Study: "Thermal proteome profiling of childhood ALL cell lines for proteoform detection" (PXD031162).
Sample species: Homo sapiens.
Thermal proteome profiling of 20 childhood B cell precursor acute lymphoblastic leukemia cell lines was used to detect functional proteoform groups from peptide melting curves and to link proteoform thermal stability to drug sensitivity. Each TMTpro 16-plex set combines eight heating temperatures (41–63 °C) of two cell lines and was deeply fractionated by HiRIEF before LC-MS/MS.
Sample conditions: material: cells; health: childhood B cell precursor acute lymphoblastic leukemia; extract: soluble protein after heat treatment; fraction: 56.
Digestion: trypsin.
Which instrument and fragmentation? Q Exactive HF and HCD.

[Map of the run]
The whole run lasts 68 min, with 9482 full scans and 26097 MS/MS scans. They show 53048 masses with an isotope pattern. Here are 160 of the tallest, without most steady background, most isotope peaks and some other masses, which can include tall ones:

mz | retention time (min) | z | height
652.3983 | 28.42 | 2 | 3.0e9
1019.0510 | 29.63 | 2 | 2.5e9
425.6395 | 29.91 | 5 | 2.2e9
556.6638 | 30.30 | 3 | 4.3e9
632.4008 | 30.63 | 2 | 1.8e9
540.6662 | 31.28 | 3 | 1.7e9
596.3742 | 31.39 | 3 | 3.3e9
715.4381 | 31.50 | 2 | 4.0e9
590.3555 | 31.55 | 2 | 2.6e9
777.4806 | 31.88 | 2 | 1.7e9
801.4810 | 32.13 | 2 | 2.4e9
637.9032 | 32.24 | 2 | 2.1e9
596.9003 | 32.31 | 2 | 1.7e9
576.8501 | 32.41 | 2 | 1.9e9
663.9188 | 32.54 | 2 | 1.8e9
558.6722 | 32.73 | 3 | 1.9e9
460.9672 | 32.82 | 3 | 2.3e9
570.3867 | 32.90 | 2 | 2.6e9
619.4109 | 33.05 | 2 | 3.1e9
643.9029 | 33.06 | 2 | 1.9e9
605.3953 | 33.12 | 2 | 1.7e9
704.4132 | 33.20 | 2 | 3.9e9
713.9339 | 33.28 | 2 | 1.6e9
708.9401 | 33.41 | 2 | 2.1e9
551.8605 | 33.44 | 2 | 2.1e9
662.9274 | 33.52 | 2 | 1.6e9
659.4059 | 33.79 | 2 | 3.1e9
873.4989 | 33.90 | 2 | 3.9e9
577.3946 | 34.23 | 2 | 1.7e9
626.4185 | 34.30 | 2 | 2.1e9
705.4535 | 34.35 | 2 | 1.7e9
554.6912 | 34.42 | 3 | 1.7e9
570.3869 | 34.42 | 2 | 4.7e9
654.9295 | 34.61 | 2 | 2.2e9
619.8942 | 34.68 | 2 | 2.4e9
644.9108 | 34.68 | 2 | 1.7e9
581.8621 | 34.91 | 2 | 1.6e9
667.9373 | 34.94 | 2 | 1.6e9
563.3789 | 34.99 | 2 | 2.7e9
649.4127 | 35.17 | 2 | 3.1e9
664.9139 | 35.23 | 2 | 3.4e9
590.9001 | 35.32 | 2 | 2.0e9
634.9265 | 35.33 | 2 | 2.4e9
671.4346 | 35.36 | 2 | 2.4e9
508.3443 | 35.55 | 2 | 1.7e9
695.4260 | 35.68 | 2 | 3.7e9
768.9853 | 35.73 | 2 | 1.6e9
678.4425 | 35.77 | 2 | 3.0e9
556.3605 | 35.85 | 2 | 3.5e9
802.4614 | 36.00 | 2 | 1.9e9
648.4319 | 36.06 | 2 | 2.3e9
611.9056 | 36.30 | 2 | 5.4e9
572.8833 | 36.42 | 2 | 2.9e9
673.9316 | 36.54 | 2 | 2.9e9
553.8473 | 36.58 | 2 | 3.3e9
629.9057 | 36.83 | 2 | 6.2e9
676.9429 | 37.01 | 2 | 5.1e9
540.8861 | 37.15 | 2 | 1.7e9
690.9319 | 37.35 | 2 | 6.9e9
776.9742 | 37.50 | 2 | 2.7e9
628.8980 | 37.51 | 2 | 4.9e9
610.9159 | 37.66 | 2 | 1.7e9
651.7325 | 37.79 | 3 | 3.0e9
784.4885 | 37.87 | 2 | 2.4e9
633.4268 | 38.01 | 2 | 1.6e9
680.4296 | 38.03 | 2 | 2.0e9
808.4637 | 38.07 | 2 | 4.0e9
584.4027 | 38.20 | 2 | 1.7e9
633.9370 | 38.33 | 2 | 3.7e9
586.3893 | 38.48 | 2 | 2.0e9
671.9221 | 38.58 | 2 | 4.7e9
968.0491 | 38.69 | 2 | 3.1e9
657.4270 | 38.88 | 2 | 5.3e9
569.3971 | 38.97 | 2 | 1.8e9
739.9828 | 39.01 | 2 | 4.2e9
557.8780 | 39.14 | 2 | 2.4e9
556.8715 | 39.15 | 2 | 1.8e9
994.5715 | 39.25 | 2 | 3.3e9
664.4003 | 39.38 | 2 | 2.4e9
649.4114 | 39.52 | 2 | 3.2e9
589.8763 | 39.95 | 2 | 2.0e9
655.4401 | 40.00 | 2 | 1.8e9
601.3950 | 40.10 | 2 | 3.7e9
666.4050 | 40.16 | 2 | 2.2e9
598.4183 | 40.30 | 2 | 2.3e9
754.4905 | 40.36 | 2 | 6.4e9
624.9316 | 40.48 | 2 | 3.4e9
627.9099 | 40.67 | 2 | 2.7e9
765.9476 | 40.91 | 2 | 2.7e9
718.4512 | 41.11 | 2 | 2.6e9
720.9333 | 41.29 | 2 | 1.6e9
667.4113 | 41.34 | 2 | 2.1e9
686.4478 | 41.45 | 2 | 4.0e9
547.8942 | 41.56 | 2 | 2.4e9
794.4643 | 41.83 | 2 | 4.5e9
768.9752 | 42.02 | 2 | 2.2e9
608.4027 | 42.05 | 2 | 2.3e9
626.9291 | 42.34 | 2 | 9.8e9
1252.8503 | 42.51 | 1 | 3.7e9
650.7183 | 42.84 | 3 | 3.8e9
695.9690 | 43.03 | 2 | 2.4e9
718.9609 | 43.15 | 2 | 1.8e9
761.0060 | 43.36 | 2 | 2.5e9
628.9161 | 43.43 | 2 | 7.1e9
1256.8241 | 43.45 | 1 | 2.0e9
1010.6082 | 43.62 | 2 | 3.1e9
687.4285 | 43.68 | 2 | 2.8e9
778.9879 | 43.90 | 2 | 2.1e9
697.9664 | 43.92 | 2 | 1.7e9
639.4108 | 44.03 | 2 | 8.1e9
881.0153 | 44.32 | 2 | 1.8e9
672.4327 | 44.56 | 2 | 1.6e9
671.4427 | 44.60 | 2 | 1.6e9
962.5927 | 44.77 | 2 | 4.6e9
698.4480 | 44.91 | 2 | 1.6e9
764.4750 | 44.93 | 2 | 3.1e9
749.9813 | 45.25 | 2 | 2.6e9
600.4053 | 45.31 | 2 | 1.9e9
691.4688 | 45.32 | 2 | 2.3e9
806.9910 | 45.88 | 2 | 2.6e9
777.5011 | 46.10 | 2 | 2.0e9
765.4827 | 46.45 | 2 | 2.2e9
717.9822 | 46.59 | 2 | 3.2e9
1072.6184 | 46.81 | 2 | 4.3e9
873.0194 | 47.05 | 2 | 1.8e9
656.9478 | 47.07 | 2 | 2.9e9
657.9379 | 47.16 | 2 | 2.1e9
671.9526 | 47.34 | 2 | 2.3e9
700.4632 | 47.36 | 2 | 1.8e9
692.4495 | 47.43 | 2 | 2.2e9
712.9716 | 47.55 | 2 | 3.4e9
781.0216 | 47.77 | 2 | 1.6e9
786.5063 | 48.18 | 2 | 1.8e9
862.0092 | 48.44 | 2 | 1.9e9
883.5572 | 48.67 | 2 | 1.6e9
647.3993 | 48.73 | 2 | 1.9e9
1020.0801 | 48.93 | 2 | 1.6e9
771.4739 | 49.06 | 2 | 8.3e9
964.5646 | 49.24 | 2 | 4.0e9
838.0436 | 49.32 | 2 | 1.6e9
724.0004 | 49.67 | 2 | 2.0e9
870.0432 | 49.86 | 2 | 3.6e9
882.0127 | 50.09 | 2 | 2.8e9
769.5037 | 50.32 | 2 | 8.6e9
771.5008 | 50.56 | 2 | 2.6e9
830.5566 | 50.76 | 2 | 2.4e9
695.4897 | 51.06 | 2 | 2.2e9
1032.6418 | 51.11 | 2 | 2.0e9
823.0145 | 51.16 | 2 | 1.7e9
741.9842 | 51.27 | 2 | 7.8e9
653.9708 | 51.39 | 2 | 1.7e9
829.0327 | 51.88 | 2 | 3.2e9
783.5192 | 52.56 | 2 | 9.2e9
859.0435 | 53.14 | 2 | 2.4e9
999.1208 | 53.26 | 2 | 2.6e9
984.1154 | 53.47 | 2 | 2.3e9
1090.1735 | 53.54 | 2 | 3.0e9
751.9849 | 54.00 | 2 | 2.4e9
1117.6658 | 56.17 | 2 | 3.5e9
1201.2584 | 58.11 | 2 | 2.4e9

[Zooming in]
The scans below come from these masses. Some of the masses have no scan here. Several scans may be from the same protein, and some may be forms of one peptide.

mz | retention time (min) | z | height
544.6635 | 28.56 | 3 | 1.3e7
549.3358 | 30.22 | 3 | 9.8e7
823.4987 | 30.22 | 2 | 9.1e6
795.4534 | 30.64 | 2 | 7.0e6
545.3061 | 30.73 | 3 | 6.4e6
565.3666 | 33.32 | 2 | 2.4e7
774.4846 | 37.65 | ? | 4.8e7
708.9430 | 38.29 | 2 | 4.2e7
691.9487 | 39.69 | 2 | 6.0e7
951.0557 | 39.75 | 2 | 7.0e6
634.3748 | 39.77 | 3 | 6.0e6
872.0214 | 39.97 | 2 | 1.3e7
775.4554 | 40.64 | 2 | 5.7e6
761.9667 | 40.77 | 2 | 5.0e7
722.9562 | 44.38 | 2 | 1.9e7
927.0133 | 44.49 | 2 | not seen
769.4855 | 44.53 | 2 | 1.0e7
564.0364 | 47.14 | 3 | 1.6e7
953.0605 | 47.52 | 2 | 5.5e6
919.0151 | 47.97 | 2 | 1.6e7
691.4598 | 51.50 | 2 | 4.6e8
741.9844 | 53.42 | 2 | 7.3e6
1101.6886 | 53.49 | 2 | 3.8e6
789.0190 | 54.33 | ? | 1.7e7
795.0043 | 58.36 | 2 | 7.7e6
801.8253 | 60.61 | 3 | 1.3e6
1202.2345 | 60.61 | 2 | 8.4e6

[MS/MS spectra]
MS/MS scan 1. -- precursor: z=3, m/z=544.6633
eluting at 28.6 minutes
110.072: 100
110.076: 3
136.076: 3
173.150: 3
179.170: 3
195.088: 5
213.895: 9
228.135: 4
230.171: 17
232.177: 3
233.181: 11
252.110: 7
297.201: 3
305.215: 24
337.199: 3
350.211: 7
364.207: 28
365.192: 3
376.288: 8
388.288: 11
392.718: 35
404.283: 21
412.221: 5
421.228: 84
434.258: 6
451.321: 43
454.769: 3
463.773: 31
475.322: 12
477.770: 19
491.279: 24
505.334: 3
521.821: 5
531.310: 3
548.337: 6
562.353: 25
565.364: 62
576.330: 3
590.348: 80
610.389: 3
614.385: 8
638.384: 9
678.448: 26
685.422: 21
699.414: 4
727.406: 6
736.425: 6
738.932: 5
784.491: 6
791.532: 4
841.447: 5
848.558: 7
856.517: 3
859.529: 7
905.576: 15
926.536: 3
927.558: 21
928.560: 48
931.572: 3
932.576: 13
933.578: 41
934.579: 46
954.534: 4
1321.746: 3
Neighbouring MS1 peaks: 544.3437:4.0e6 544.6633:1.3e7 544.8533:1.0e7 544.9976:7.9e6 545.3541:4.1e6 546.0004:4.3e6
Likeliest peptide: [+304.2071]-EGVHGGLINK[+304.2071] - almost certain
Protein: Profilin-1 (PFN1, P07737)
Labelled peaks:
  451.32 y1
  565.36 y2
  678.45 y3
  791.53 y4
  848.56 y5
  905.58 y6
  521.82 y7^2+
  434.26 b1
  491.28 b2
  590.35 b3
  727.41 b4
  364.21 b4^2+
  392.72 b5^2+
  841.45 b6
  421.23 b6^2+
  954.53 b7
  477.77 b7^2+
  548.34 y2-NH3
  412.22 b6-H2O^2+
  562.35 a3
  699.41 a4
  926.54 a7
  195.09 internal-HG
  228.14 internal-IN
  252.11 internal-HGG
  365.19 internal-HGGL
  110.07 imm(H)
  305.22 cleaved tag

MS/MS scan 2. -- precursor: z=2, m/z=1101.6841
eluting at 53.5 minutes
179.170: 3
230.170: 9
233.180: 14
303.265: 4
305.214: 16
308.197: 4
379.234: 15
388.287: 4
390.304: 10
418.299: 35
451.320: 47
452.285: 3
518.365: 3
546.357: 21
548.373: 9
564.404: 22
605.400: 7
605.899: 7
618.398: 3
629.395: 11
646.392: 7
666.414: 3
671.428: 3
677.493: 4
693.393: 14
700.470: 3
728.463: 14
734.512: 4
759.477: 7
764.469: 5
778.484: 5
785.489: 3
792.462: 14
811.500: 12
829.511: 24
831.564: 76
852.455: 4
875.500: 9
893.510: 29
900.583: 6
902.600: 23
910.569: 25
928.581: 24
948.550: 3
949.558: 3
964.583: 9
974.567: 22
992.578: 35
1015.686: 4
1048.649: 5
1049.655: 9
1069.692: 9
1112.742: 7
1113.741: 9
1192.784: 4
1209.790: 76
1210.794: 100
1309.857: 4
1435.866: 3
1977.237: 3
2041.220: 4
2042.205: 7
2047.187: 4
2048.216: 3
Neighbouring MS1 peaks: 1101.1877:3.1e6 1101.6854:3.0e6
Likeliest peptide: [+304.2071]-LQM[+15.9949]VTVPPIAPGILK[+304.2071] isolated at M+1 - almost certain
Protein: Protein DOP1B (DOP1B, Q9Y3R5)
Labelled peaks:
  451.32 y1
  564.40 y2
  677.49 y3
  734.51 y4
  831.56 y5
  902.60 y6
  1015.69 y7
  1112.74 y8
  1209.79 y9
  605.40 y9^2+
  418.30 b1
  546.36 b2
  693.39 b3
  792.46 b4
  893.51 b5
  992.58 b6
  629.40 b3-CH4SO
  728.46 b4-CH4SO
  829.51 b5-CH4SO
  875.50 b5-H2O
  928.58 b6-CH4SO
  974.57 b6-H2O
  390.30 a1
  518.37 a2
  764.47 a4
  964.58 a6
  308.20 internal-PPI
  379.23 internal-PPIA
  305.21 cleaved tag
  605.90 y9^2+ iso1
  1113.74 y8 iso1
  1210.79 y9 iso1

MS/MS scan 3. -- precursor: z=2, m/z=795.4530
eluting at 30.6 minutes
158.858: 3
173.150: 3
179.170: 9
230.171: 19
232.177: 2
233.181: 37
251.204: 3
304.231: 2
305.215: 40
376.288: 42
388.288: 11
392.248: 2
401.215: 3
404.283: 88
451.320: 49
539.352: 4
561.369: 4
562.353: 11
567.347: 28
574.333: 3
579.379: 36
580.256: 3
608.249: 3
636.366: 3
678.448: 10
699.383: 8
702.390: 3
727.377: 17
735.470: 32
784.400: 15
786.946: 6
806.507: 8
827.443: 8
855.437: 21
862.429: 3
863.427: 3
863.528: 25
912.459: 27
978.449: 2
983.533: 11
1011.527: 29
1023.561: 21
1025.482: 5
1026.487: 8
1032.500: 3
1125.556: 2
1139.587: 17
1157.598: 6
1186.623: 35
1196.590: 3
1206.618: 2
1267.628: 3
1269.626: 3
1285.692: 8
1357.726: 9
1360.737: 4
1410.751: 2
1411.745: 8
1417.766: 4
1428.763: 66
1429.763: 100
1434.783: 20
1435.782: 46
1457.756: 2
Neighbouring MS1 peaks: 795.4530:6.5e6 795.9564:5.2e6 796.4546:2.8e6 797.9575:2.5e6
Likeliest peptide: [+304.2071]-VYC[+57.0215]GAGVQK[+304.2071] - almost certain
Protein: Protein-L-isoaspartate O-methyltransferase domain-containing protein 2 (PCMTD2, Q9NV79)
Labelled peaks:
  451.32 y1
  579.38 y2
  678.45 y3
  735.47 y4
  806.51 y5
  863.53 y6
  1023.56 y7
  1186.62 y8
  404.28 b1
  567.35 b2
  727.38 b3
  784.40 b4
  855.44 b5
  912.46 b6
  1011.53 b7
  1139.59 b8
  561.37 y2-H2O
  562.35 y2-NH3
  376.29 a1
  539.35 a2
  699.38 a3
  827.44 a5
  983.53 a7
  786.95 precursor-NH3^2+
  305.22 cleaved tag

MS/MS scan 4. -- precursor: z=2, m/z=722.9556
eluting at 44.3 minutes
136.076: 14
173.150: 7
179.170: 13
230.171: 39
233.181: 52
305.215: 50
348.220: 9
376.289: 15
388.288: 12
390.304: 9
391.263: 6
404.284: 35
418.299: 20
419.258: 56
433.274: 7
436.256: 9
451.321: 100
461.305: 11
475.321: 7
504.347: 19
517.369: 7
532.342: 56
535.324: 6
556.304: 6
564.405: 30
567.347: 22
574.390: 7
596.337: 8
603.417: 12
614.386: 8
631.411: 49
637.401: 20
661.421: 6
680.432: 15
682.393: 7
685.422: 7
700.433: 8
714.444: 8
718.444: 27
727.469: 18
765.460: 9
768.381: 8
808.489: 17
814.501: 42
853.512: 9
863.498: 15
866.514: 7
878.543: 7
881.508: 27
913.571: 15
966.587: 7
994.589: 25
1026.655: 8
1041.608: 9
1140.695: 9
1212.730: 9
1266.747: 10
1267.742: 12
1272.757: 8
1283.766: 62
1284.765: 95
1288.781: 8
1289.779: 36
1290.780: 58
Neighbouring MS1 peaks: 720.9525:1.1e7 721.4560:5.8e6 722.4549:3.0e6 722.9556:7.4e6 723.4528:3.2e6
Likeliest peptide: [+304.2071]-NLVSYLK[+304.2071] - almost certain
Protein: Putative RNA-binding protein 15B (RBM15B, Q8NDT2) (or a close relative)
Labelled peaks:
  451.32 y1
  564.41 y2
  727.47 y3
  814.50 y4
  913.57 y5
  1026.66 y6
  419.26 b1
  532.34 b2
  631.41 b3
  718.44 b4
  881.51 b5
  994.59 b6
  614.39 b3-NH3
  700.43 b4-H2O
  863.50 b5-H2O
  391.26 a1
  504.35 a2
  603.42 a3
  853.51 a5
  714.44 precursor-NH3^2+
  136.08 imm(Y)
  305.22 cleaved tag

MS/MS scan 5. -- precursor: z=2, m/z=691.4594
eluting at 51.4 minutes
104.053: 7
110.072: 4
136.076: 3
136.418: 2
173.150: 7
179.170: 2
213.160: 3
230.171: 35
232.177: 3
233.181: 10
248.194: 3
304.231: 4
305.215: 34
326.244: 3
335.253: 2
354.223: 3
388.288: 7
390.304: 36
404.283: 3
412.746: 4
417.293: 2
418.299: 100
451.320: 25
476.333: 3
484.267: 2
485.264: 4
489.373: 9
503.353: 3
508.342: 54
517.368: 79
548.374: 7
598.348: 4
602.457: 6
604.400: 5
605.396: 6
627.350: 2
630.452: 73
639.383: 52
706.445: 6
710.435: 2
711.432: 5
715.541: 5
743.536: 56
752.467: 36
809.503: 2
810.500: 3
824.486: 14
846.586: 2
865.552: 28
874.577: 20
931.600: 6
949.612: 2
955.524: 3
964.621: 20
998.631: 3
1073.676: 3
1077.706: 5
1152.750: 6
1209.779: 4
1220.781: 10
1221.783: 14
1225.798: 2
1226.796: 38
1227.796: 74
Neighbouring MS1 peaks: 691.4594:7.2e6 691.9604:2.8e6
Likeliest peptide: [+304.2071]-LVLLMGK[+304.2071] - almost certain
Protein: Profilin-1 (PFN1, P07737)
Labelled peaks:
  451.32 y1
  508.34 y2
  639.38 y3
  752.47 y4
  865.55 y5
  964.62 y6
  418.30 b1
  517.37 b2
  630.45 b3
  743.54 b4
  874.58 b5
  931.60 b6
  390.30 a1
  489.37 a2
  602.46 a3
  715.54 a4
  846.59 a5
  213.16 internal-VL
  326.24 internal-VLL
  104.05 imm(M)
  305.22 cleaved tag

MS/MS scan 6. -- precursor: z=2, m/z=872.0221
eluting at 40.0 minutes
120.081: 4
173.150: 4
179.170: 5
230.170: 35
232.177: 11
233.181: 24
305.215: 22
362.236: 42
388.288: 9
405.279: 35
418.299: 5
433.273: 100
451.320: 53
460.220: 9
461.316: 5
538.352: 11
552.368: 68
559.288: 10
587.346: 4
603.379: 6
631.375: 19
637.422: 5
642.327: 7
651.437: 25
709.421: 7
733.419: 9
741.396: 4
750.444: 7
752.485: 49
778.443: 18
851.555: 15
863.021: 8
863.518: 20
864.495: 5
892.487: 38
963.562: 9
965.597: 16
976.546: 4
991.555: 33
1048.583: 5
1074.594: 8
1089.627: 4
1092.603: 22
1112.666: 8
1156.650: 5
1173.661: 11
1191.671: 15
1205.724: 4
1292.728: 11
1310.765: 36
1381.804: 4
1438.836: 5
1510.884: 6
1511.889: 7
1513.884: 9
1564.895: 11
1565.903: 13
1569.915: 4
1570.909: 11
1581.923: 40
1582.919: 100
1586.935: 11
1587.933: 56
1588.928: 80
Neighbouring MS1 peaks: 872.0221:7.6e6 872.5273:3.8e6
Likeliest peptide: [+304.2071]-GAPTFNVTVTK[+304.2071] - almost certain
Protein: Profilin-1 (PFN1, P07737)
Labelled peaks:
  451.32 y1
  552.37 y2
  651.44 y3
  752.49 y4
  851.56 y5
  965.60 y6
  1112.67 y7
  1310.77 y9
  1381.80 y10
  362.24 b1
  433.27 b2
  631.38 b4
  778.44 b5
  892.49 b6
  991.56 b7
  1092.60 b8
  1191.67 b9
  1292.73 b10
  1074.59 b8-H2O
  1173.66 b9-H2O
  405.28 a2
  603.38 a4
  750.44 a5
  864.50 a6
  963.56 a7
  863.02 precursor-H2O^2+
  460.22 internal-PTFN
  559.29 internal-PTFNV
  120.08 imm(F)
  305.22 cleaved tag

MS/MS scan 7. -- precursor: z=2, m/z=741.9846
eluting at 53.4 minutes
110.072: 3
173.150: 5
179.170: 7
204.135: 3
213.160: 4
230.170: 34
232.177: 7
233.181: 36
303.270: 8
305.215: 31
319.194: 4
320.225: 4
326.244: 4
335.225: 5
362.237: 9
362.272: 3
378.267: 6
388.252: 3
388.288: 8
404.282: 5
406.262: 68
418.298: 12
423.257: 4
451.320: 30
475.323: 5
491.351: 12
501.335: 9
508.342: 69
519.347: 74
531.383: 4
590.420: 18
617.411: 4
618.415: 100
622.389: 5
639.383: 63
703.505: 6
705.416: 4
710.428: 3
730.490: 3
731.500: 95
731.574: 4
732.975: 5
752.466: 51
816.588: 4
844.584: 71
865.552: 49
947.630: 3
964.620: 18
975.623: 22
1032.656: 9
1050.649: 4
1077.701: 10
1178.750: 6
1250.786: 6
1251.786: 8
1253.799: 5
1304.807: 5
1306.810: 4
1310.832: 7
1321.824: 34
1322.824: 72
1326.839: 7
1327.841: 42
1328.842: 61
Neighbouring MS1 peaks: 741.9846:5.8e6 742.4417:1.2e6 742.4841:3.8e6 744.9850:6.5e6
Compared with scan 5, the neutral mass is about 101.05 Da heavier. Shared peaks include that scan's y1, y2, y3, y4, y5 and y6. Shifted by that mass: that scan's b1 to 519.35 (b2 here), b2 to 618.42 (b3 here), b3 to 731.50 (b4 here), b4 to 844.58 (b5 here), b5 to 975.62 (b6 here).
Likeliest peptide: [+304.2071]-TLVLLMGK[+304.2071] - almost certain
Protein: Profilin-1 (PFN1, P07737)
Labelled peaks:
  451.32 y1
  508.34 y2
  639.38 y3
  752.47 y4
  865.55 y5
  964.62 y6
  1077.70 y7
  406.26 b1
  519.35 b2
  618.42 b3
  731.50 b4
  844.58 b5
  975.62 b6
  501.34 b2-H2O
  378.27 a1
  491.35 a2
  590.42 a3
  703.51 a4
  816.59 a5
  947.63 a6
  732.98 precursor-H2O^2+
  213.16 internal-LV
  326.24 internal-LVL
  305.22 cleaved tag

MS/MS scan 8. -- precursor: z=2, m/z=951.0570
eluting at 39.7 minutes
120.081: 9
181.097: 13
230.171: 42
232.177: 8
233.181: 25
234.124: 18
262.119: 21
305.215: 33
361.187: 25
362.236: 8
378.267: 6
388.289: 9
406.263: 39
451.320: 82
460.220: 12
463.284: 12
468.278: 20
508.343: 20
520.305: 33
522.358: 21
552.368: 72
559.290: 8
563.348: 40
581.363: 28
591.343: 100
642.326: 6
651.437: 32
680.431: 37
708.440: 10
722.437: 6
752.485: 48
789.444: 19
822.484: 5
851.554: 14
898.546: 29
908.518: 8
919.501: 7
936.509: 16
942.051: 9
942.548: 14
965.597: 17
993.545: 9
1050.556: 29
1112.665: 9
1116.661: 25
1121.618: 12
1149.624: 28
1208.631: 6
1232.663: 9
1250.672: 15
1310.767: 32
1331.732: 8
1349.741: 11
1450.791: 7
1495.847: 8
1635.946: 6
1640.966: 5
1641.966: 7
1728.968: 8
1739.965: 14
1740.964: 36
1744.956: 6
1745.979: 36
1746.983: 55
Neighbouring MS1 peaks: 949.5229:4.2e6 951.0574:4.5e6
Relative to scan 6, this peptide measures about 158.07 Da heavier. Shared peaks include that scan's y1, y2, y3, y4, y5, y6, y7 and y9. Moved by the same mass: that scan's b1 to 520.31 (b3 here), b2 to 591.34 (b4 here), b4 to 789.44 (b6 here), b5 to 936.51 (b7 here), b6 to 1050.56 (b8 here).
Likeliest peptide: [+304.2071]-TGGAPTFNVTVTK[+304.2071] - almost certain
Protein: Profilin-1 (PFN1, P07737)
Labelled peaks:
  451.32 y1
  552.37 y2
  651.44 y3
  752.49 y4
  851.55 y5
  965.60 y6
  1112.67 y7
  1310.77 y9
  1495.85 y12
  406.26 b1
  463.28 b2
  520.31 b3
  591.34 b4
  789.44 b6
  936.51 b7
  1050.56 b8
  1149.62 b9
  1250.67 b10
  1349.74 b11
  1450.79 b12
  1232.66 b10-H2O
  1331.73 b11-H2O
  378.27 a1
  563.35 a4
  908.52 a7
  942.05 precursor-H2O^2+
  942.55 precursor-NH3^2+
  234.12 internal-FN-CO
  262.12 internal-FN
  361.19 internal-FNV
  460.22 internal-PTFN
  559.29 internal-PTFNV
  120.08 imm(F)
  305.22 cleaved tag

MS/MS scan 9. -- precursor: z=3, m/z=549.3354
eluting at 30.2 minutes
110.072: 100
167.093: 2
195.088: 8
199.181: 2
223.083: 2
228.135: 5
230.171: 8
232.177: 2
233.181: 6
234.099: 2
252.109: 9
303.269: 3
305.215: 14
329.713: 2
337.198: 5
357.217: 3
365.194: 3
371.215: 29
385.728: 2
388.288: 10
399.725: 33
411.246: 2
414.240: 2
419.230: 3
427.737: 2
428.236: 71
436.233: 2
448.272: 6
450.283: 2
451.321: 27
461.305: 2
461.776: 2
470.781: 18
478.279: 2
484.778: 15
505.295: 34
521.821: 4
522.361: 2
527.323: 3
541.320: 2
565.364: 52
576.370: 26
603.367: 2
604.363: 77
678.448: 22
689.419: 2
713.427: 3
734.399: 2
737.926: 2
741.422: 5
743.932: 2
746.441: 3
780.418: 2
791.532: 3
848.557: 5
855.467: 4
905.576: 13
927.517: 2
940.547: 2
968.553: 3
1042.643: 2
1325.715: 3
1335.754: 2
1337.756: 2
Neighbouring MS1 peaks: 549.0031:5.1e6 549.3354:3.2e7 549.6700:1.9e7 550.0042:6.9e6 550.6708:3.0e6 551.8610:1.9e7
Relative to scan 1, this peptide measures about 14.02 Da heavier. The peaks in common include that scan's y1, y2, y3, y4, y5, y6 and y7^2+. Shifted by that mass, divided by the ion's charge: scan 1's b1 to 448.27, b2 to 505.30, b3 to 604.36, b4 to 741.42, b4^2+ to 371.22.
Likeliest peptide: [+304.2071]-E[+14.0157]GVHGGLINK[+304.2071] - highly likely
Protein: Profilin-1 (PFN1, P07737)
Labelled peaks:
  451.32 y1
  565.36 y2
  678.45 y3
  791.53 y4
  848.56 y5
  905.58 y6
  1042.64 y7
  521.82 y7^2+
  448.27 b1
  505.30 b2
  604.36 b3
  741.42 b4
  371.22 b4^2+
  399.73 b5^2+
  855.47 b6
  428.24 b6^2+
  968.55 b7
  484.78 b7^2+
  541.32 b8^2+
  419.23 b6-H2O^2+
  576.37 a3
  713.43 a4
  167.09 internal-HG-CO
  195.09 internal-HG
  228.14 internal-IN
  252.11 internal-HGG
  365.19 internal-HGGL
  110.07 imm(H)
  305.22 cleaved tag

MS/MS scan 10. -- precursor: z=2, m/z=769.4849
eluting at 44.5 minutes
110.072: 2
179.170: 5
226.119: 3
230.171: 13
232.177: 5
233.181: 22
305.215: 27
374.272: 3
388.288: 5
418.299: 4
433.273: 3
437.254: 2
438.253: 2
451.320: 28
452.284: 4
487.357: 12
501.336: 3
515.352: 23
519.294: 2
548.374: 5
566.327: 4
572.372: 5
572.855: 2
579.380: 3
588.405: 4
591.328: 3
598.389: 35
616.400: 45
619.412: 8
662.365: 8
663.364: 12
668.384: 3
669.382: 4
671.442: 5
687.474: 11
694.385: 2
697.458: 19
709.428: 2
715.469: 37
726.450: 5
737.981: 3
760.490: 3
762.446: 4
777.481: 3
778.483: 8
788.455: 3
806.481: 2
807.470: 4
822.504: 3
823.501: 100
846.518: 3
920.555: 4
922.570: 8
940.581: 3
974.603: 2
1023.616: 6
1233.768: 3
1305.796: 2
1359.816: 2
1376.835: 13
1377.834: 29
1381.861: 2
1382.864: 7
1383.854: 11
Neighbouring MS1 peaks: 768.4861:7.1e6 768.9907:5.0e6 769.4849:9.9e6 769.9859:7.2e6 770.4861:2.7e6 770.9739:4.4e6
Likeliest peptide: [+304.2071]-PITVPQFK[+304.2071] - almost certain
Protein: Protein DOP1B (DOP1B, Q9Y3R5)
Labelled peaks:
  451.32 y1
  598.39 y2
  726.45 y3
  823.50 y4
  922.57 y5
  1023.62 y6
  515.35 b2
  616.40 b3
  715.47 b4
  940.58 b6
  709.43 y3-NH3
  806.48 y4-NH3
  697.46 b4-H2O
  374.27 a1
  487.36 a2
  588.41 a3
  687.47 a4
  226.12 internal-PQ
  305.22 cleaved tag

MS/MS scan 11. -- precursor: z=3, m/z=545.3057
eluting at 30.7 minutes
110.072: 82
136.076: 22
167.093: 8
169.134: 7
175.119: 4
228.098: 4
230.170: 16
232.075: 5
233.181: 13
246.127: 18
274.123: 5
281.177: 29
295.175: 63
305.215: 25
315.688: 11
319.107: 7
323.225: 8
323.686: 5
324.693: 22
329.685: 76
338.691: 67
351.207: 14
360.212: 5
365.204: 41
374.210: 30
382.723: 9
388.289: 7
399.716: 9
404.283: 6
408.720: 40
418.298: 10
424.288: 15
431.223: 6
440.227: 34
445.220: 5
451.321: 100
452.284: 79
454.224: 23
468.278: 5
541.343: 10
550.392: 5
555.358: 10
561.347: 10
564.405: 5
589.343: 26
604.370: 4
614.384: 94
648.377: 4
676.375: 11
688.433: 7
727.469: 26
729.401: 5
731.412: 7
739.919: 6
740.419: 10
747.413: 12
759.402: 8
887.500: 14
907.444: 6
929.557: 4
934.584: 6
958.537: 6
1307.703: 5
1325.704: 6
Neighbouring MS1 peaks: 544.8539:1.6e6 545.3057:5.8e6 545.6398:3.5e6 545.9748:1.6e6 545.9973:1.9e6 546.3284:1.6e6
Likeliest peptide: [+304.2071]-FHSAC[+57.0215]LYK[+304.2071] - almost certain
Protein: E3 ubiquitin-protein ligase listerin (LTN1, O94822)
Labelled peaks:
  451.32 y1
  614.38 y2
  727.47 y3
  887.50 y4
  958.54 y5
  452.28 b1
  589.34 b2
  295.18 b2^2+
  676.38 b3
  338.69 b3^2+
  747.41 b4
  374.21 b4^2+
  907.44 b5
  454.22 b5^2+
  329.69 b3-H2O^2+
  729.40 b4-H2O
  365.20 b4-H2O^2+
  445.22 b5-H2O^2+
  424.29 a1
  561.35 a2
  648.38 a3
  232.08 internal-AC[+57.0215]
  246.13 internal-C[+57.0215]L-CO
  274.12 internal-C[+57.0215]L
  319.11 internal-SAC[+57.0215]
  110.07 imm(H)
  136.08 imm(Y)
  305.22 cleaved tag

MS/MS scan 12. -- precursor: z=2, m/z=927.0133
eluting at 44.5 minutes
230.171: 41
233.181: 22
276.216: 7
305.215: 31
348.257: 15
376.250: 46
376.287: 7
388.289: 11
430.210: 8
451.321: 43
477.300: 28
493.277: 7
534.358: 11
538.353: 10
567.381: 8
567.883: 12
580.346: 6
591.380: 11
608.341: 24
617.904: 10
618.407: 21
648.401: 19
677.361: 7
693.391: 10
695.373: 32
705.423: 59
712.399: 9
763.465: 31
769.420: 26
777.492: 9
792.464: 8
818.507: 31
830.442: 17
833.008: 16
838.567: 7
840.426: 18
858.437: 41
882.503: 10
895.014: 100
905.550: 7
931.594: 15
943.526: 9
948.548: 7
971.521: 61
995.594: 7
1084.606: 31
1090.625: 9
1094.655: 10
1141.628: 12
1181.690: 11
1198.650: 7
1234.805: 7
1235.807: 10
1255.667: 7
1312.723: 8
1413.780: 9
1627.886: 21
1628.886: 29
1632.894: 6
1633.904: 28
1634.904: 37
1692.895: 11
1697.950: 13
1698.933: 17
Likeliest peptide: [+304.2071]-ATMSYLLGGGM[+15.9949]K[+304.2071] - almost certain
Protein: Tetratricopeptide repeat protein 19, mitochondrial (TTC19, Q6DKK2)
Labelled peaks:
  451.32 y1
  712.40 y4
  769.42 y5
  882.50 y6
  995.59 y7
  376.25 b1
  477.30 b2
  608.34 b3
  695.37 b4
  858.44 b5
  971.52 b6
  1084.61 b7
  1141.63 b8
  1198.65 b9
  1255.67 b10
  534.36 y2-CH4SO
  591.38 y3-CH4SO
  648.40 y4-CH4SO
  705.42 y5-CH4SO
  818.51 y6-CH4SO
  931.59 y7-CH4SO
  1094.66 y8-CH4SO
  1181.69 y9-CH4SO
  1312.72 y10-CH4SO
  1413.78 y11-CH4SO
  677.36 b4-H2O
  840.43 b5-H2O
  348.26 a1
  580.35 a3
  830.44 a5
  943.53 a6
  895.01 precursor-CH4SO^2+
  305.22 cleaved tag

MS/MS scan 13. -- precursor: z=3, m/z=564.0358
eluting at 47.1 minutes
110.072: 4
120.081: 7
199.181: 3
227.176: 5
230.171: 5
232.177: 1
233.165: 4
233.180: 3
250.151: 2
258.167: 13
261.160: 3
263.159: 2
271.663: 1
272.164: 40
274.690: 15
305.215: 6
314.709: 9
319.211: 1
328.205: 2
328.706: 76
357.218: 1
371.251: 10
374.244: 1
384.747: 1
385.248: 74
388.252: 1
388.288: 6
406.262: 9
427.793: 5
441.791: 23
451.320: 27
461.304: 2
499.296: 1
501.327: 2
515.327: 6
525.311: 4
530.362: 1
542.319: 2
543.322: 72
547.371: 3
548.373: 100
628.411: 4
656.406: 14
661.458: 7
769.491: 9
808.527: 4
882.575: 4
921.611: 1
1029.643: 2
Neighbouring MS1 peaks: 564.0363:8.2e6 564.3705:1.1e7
Likeliest peptide: [+304.2071]-THILLFLPK[+304.2071] - almost certain
Protein: Protein disulfide-isomerase (P4HB, P07237)
Labelled peaks:
  451.32 y1
  548.37 y2
  274.69 y2^2+
  661.46 y3
  808.53 y4
  921.61 y5
  461.30 y5^2+
  406.26 b1
  543.32 b2
  272.16 b2^2+
  656.41 b3
  328.71 b3^2+
  769.49 b4
  385.25 b4^2+
  882.58 b5
  441.79 b5^2+
  1029.64 b6
  515.33 b6^2+
  530.36 y2-H2O
  525.31 b2-H2O
  263.16 b2-H2O^2+
  628.41 a3
  199.18 internal-IL-CO
  227.18 internal-IL
  233.17 internal-LF-CO
  261.16 internal-LF
  374.24 internal-LLF
  110.07 imm(H)
  120.08 imm(F)
  305.22 cleaved tag

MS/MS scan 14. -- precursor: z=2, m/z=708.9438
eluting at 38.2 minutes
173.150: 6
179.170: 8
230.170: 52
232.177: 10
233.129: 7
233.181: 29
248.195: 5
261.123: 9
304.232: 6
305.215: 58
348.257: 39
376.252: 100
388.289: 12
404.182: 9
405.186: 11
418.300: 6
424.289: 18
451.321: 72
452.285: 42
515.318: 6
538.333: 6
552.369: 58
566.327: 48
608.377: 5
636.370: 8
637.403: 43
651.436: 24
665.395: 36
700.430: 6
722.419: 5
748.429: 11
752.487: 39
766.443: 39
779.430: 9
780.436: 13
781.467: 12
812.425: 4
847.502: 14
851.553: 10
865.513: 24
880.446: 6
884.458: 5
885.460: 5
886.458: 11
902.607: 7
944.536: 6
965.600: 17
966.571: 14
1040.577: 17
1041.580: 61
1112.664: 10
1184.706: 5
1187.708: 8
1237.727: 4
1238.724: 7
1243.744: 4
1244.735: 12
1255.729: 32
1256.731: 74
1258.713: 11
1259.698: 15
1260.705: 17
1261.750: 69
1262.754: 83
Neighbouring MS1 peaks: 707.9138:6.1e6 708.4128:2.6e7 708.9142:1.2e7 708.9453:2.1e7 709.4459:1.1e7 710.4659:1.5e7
Compared with scan 6, this peptide measures about 326.16 Da lighter. The peaks in common include scan 6's y1, y2, y3, y4, y5 and y6. Moved by the same mass: scan 6's b5 to 452.29 (b1 here), b6 to 566.33 (b2 here), b7 to 665.40 (b3 here), b8 to 766.44 (b4 here), b9 to 865.51 (b5 here).
Likeliest peptide: [+304.2071]-FNVTVTK[+304.2071] - almost certain
Protein: Profilin-1 (PFN1, P07737)
Labelled peaks:
  451.32 y1
  552.37 y2
  651.44 y3
  752.49 y4
  851.55 y5
  965.60 y6
  452.29 b1
  566.33 b2
  665.40 b3
  766.44 b4
  865.51 b5
  748.43 b4-H2O
  847.50 b5-H2O
  424.29 a1
  538.33 a2
  637.40 a3
  700.43 precursor-NH3^2+
  305.22 cleaved tag

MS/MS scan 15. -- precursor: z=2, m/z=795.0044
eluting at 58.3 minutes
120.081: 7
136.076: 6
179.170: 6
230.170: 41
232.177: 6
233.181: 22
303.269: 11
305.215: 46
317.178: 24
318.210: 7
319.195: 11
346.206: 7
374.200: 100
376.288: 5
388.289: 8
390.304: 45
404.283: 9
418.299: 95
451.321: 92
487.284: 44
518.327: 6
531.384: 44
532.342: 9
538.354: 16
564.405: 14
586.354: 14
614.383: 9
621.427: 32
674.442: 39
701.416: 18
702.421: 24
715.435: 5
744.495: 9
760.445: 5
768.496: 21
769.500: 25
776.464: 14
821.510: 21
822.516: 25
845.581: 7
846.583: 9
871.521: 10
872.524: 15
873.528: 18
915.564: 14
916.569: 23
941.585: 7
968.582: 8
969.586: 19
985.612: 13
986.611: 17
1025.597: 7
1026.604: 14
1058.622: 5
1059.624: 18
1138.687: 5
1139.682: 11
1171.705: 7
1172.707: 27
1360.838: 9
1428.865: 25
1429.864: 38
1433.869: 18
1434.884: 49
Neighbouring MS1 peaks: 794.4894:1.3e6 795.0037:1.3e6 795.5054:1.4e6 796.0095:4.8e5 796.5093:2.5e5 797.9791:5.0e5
Likeliest peptide: [+304.2071]-ILE[+14.0157]FFGLK[+304.2071] - highly likely
Protein: Protein disulfide-isomerase (P4HB, P07237)
Labelled peaks:
  451.32 y1
  564.41 y2
  621.43 y3
  768.50 y4
  915.56 y5
  1058.62 y6
  1171.71 y7
  586.35 y7^2+
  418.30 b1
  531.38 b2
  674.44 b3
  821.51 b4
  968.58 b5
  1025.60 b6
  1138.69 b7
  390.30 a1
  120.08 imm(F)
  305.22 cleaved tag

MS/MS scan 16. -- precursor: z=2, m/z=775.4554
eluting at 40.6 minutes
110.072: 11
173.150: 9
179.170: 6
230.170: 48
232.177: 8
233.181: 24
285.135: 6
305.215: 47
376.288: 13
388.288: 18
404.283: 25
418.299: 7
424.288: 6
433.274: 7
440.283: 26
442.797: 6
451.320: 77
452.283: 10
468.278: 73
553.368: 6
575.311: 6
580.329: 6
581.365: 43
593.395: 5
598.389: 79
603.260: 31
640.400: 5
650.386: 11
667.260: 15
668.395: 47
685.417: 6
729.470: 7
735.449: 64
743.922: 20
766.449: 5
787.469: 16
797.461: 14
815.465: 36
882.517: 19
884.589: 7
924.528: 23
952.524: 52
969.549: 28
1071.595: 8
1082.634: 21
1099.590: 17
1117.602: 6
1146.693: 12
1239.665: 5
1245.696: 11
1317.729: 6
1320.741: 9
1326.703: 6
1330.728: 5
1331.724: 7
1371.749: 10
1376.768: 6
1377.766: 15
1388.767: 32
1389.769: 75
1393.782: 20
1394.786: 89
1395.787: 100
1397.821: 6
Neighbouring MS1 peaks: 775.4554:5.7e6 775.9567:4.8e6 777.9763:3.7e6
Likeliest peptide: [+304.2071]-YLSFHFK[+304.2071] - almost certain
Protein: Biliverdin reductase A (BLVRA, P53004)
Labelled peaks:
  451.32 y1
  598.39 y2
  735.45 y3
  882.52 y4
  969.55 y5
  1082.63 y6
  468.28 b1
  581.37 b2
  668.40 b3
  815.47 b4
  952.52 b5
  1099.59 b6
  650.39 b3-H2O
  440.28 a1
  553.37 a2
  640.40 a3
  787.47 a4
  924.53 a5
  1071.60 a6
  766.45 precursor-H2O^2+
  285.14 internal-FH
  110.07 imm(H)
  305.22 cleaved tag

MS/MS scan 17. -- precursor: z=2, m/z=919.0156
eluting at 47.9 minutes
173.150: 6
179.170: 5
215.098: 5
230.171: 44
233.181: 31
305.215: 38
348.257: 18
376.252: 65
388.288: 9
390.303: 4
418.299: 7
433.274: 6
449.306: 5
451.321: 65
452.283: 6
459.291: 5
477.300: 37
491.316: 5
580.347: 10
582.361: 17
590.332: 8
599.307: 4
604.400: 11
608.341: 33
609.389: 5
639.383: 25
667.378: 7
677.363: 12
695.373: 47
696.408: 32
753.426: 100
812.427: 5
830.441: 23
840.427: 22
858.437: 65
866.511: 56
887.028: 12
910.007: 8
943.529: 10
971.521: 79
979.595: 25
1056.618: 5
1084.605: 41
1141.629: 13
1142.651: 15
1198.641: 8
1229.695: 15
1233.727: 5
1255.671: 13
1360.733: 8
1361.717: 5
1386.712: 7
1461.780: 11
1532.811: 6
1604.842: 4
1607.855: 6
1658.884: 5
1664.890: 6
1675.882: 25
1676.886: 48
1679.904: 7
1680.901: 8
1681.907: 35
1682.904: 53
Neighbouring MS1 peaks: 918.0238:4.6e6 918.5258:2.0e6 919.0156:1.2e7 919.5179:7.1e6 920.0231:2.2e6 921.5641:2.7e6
Compared with scan 12, the neutral mass is about 16.00 Da lighter. The peaks in common include scan 12's b4, b5, b6, b7, b8, b9, b10 and y1. Shifted by that mass: that scan's y4 to 696.41, y5 to 753.43, y6 to 866.51, y7 to 979.60.
Likeliest peptide: [+304.2071]-ATMSYLLGGGMK[+304.2071] - almost certain
Protein: Tetratricopeptide repeat protein 19, mitochondrial (TTC19, Q6DKK2)
Labelled peaks:
  451.32 y1
  582.36 y2
  639.38 y3
  696.41 y4
  753.43 y5
  866.51 y6
  979.60 y7
  1142.65 y8
  1229.70 y9
  1360.73 y10
  1461.78 y11
  376.25 b1
  477.30 b2
  608.34 b3
  695.37 b4
  858.44 b5
  971.52 b6
  1084.61 b7
  1141.63 b8
  1198.64 b9
  1255.67 b10
  1386.71 b11
  459.29 b2-H2O
  590.33 b3-H2O
  677.36 b4-H2O
  840.43 b5-H2O
  348.26 a1
  449.31 a2
  580.35 a3
  667.38 a4
  830.44 a5
  943.53 a6
  910.01 precursor-H2O^2+
  305.22 cleaved tag

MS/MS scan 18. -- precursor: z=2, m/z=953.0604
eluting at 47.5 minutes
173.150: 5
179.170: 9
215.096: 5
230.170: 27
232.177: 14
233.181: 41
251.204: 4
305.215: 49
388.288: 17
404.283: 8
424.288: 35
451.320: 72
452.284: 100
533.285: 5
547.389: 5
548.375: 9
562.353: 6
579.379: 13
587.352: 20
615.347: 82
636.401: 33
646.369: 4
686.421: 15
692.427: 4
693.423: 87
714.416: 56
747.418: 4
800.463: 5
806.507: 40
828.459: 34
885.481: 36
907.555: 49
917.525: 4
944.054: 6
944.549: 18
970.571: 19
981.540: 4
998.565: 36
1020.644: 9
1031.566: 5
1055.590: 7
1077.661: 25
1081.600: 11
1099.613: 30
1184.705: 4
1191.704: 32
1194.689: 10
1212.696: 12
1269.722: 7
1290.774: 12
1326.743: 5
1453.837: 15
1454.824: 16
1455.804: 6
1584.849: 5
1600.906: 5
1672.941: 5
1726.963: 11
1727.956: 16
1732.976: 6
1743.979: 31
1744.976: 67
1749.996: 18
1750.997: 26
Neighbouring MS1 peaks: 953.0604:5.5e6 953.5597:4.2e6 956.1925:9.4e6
Likeliest peptide: [+304.2071]-FYVNGLTLGGQK[+304.2071] - almost certain
Protein: Profilin-1 (PFN1, P07737)
Labelled peaks:
  451.32 y1
  579.38 y2
  636.40 y3
  693.42 y4
  806.51 y5
  907.56 y6
  1020.64 y7
  1077.66 y8
  1191.70 y9
  1290.77 y10
  1453.84 y11
  452.28 b1
  615.35 b2
  714.42 b3
  828.46 b4
  885.48 b5
  998.57 b6
  1099.61 b7
  1212.70 b8
  1269.72 b9
  1326.74 b10
  562.35 y2-NH3
  981.54 b6-NH3
  1081.60 b7-H2O
  1194.69 b8-H2O
  424.29 a1
  587.35 a2
  686.42 a3
  800.46 a4
  970.57 a6
  1184.71 a8
  944.05 precursor-H2O^2+
  944.55 precursor-NH3^2+
  305.22 cleaved tag

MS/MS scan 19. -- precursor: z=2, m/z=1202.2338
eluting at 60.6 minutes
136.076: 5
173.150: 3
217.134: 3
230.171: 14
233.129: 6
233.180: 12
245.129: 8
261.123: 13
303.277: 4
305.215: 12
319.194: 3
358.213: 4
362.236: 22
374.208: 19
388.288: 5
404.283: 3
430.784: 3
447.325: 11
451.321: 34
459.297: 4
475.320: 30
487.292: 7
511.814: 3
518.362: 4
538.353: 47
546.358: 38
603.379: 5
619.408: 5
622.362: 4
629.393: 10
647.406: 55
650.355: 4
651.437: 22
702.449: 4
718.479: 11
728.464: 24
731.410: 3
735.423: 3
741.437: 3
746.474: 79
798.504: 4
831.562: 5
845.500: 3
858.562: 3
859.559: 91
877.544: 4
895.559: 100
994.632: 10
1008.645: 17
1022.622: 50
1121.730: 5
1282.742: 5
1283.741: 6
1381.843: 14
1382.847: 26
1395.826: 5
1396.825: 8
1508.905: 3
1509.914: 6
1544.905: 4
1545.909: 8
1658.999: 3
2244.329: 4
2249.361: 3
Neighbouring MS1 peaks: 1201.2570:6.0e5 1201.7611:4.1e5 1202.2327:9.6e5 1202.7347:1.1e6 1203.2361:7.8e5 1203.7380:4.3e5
Likeliest peptide: [+304.2071]-GLATVIYPYLLPFISK[+304.2071] - almost certain
Protein: E3 ubiquitin-protein ligase listerin (LTN1, O94822)
Labelled peaks:
  451.32 y1
  538.35 y2
  651.44 y3
  798.50 y4
  895.56 y5
  1008.65 y6
  1121.73 y7
  1381.84 y9
  1544.91 y10
  362.24 b1
  475.32 b2
  546.36 b3
  647.41 b4
  746.47 b5
  859.56 b6
  1022.62 b7
  1282.74 b9
  1395.83 b10
  1508.91 b11
  877.54 y5-H2O
  629.39 b4-H2O
  728.46 b5-H2O
  447.33 a2
  518.36 a3
  619.41 a4
  718.48 a5
  831.56 a6
  994.63 a7
  217.13 internal-PF-CO
  233.13 internal-YP-CO
  245.13 internal-PF
  261.12 internal-YP
  358.21 internal-LPF
  374.21 internal-IYP
  487.29 internal-PYLL
  731.41 internal-PYLLPF
  136.08 imm(Y)
  305.22 cleaved tag
  1283.74 b9 iso1

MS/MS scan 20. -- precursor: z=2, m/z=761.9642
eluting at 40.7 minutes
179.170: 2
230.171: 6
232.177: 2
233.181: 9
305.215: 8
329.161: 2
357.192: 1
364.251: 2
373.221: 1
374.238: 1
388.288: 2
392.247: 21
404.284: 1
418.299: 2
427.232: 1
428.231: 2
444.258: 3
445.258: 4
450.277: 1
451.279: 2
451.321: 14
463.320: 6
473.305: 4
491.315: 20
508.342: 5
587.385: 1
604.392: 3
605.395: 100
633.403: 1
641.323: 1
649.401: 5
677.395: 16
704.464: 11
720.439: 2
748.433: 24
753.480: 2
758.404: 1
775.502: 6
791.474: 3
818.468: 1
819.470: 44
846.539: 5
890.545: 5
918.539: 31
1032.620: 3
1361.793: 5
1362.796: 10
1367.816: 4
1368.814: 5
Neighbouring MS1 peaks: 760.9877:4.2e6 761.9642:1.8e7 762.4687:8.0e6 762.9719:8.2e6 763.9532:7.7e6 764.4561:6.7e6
Likeliest peptide: [+304.2071]-SVWAAVPGK[+304.2071] - almost certain
Protein: Profilin-1 (PFN1, P07737)
Labelled peaks:
  451.32 y1
  508.34 y2
  605.40 y3
  704.46 y4
  775.50 y5
  846.54 y6
  1032.62 y7
  392.25 b1
  491.32 b2
  677.40 b3
  748.43 b4
  819.47 b5
  918.54 b6
  587.39 y3-H2O
  473.31 b2-H2O
  364.25 a1
  463.32 a2
  649.40 a3
  720.44 a4
  791.47 a5
  890.55 a6
  329.16 internal-WAA
  357.19 internal-VWA
  428.23 internal-VWAA
  305.22 cleaved tag

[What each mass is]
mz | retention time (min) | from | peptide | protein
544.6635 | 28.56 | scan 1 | [+304.2071]-EGVHGGLINK[+304.2071] | PFN1
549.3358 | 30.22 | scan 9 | [+304.2071]-E[+14.0157]GVHGGLINK[+304.2071] | PFN1
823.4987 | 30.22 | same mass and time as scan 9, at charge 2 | [+304.2071]-E[+14.0157]GVHGGLINK[+304.2071] | PFN1
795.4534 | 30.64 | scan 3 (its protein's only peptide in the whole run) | [+304.2071]-VYC[+57.0215]GAGVQK[+304.2071] | PCMTD2 (rests on one peptide)
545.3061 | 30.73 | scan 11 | [+304.2071]-FHSAC[+57.0215]LYK[+304.2071] | LTN1
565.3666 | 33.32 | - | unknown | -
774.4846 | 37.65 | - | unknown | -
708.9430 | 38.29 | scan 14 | [+304.2071]-FNVTVTK[+304.2071] | PFN1
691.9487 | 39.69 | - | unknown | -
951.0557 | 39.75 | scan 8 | [+304.2071]-TGGAPTFNVTVTK[+304.2071] | PFN1
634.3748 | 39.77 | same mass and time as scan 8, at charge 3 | [+304.2071]-TGGAPTFNVTVTK[+304.2071] | PFN1
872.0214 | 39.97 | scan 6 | [+304.2071]-GAPTFNVTVTK[+304.2071] | PFN1
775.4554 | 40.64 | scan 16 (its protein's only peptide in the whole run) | [+304.2071]-YLSFHFK[+304.2071] | BLVRA (rests on one peptide)
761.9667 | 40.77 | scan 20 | [+304.2071]-SVWAAVPGK[+304.2071] | PFN1
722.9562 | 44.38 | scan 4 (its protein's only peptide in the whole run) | [+304.2071]-NLVSYLK[+304.2071] | RBM15B (or a close relative) (rests on one peptide)
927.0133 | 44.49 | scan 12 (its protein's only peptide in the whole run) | [+304.2071]-ATMSYLLGGGM[+15.9949]K[+304.2071] | TTC19 (rests on one peptide)
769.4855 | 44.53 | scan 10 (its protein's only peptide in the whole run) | [+304.2071]-PITVPQFK[+304.2071] | DOP1B (rests on one peptide)
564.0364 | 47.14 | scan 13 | [+304.2071]-THILLFLPK[+304.2071] | P4HB
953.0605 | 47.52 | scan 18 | [+304.2071]-FYVNGLTLGGQK[+304.2071] | PFN1
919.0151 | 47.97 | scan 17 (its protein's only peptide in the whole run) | [+304.2071]-ATMSYLLGGGMK[+304.2071] | TTC19 (rests on one peptide)
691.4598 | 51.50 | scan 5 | [+304.2071]-LVLLMGK[+304.2071] | PFN1
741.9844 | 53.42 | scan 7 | [+304.2071]-TLVLLMGK[+304.2071] | PFN1
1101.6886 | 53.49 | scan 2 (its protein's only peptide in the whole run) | [+304.2071]-LQM[+15.9949]VTVPPIAPGILK[+304.2071] isolated at M+1 | DOP1B (rests on one peptide)
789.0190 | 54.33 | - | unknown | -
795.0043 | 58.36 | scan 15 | [+304.2071]-ILE[+14.0157]FFGLK[+304.2071] | P4HB
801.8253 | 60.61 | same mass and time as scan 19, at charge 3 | [+304.2071]-GLATVIYPYLLPFISK[+304.2071] | LTN1
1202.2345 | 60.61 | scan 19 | [+304.2071]-GLATVIYPYLLPFISK[+304.2071] | LTN1

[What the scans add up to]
- Scans 1, 5, 6, 7, 8, 9, 14, 18 and 20: 8 peptides of Profilin-1 (PFN1, P07737). These scans cover residues 30-38, 59-70, 93-105 and 109-126 of its 140 residues.
- Scans 2 and 10: 2 peptides of Protein DOP1B (DOP1B, Q9Y3R5). These scans cover residues 686-693 and 850-864 of its 2298 residues.
- Scans 11 and 19: 2 peptides of E3 ubiquitin-protein ligase listerin (LTN1, O94822). These scans cover residues 354-369 and 1741-1748 of its 1766 residues.
- Scans 13 and 15: 2 peptides of Protein disulfide-isomerase (P4HB, P07237). These scans cover residues 255-263 and 301-308 of its 508 residues.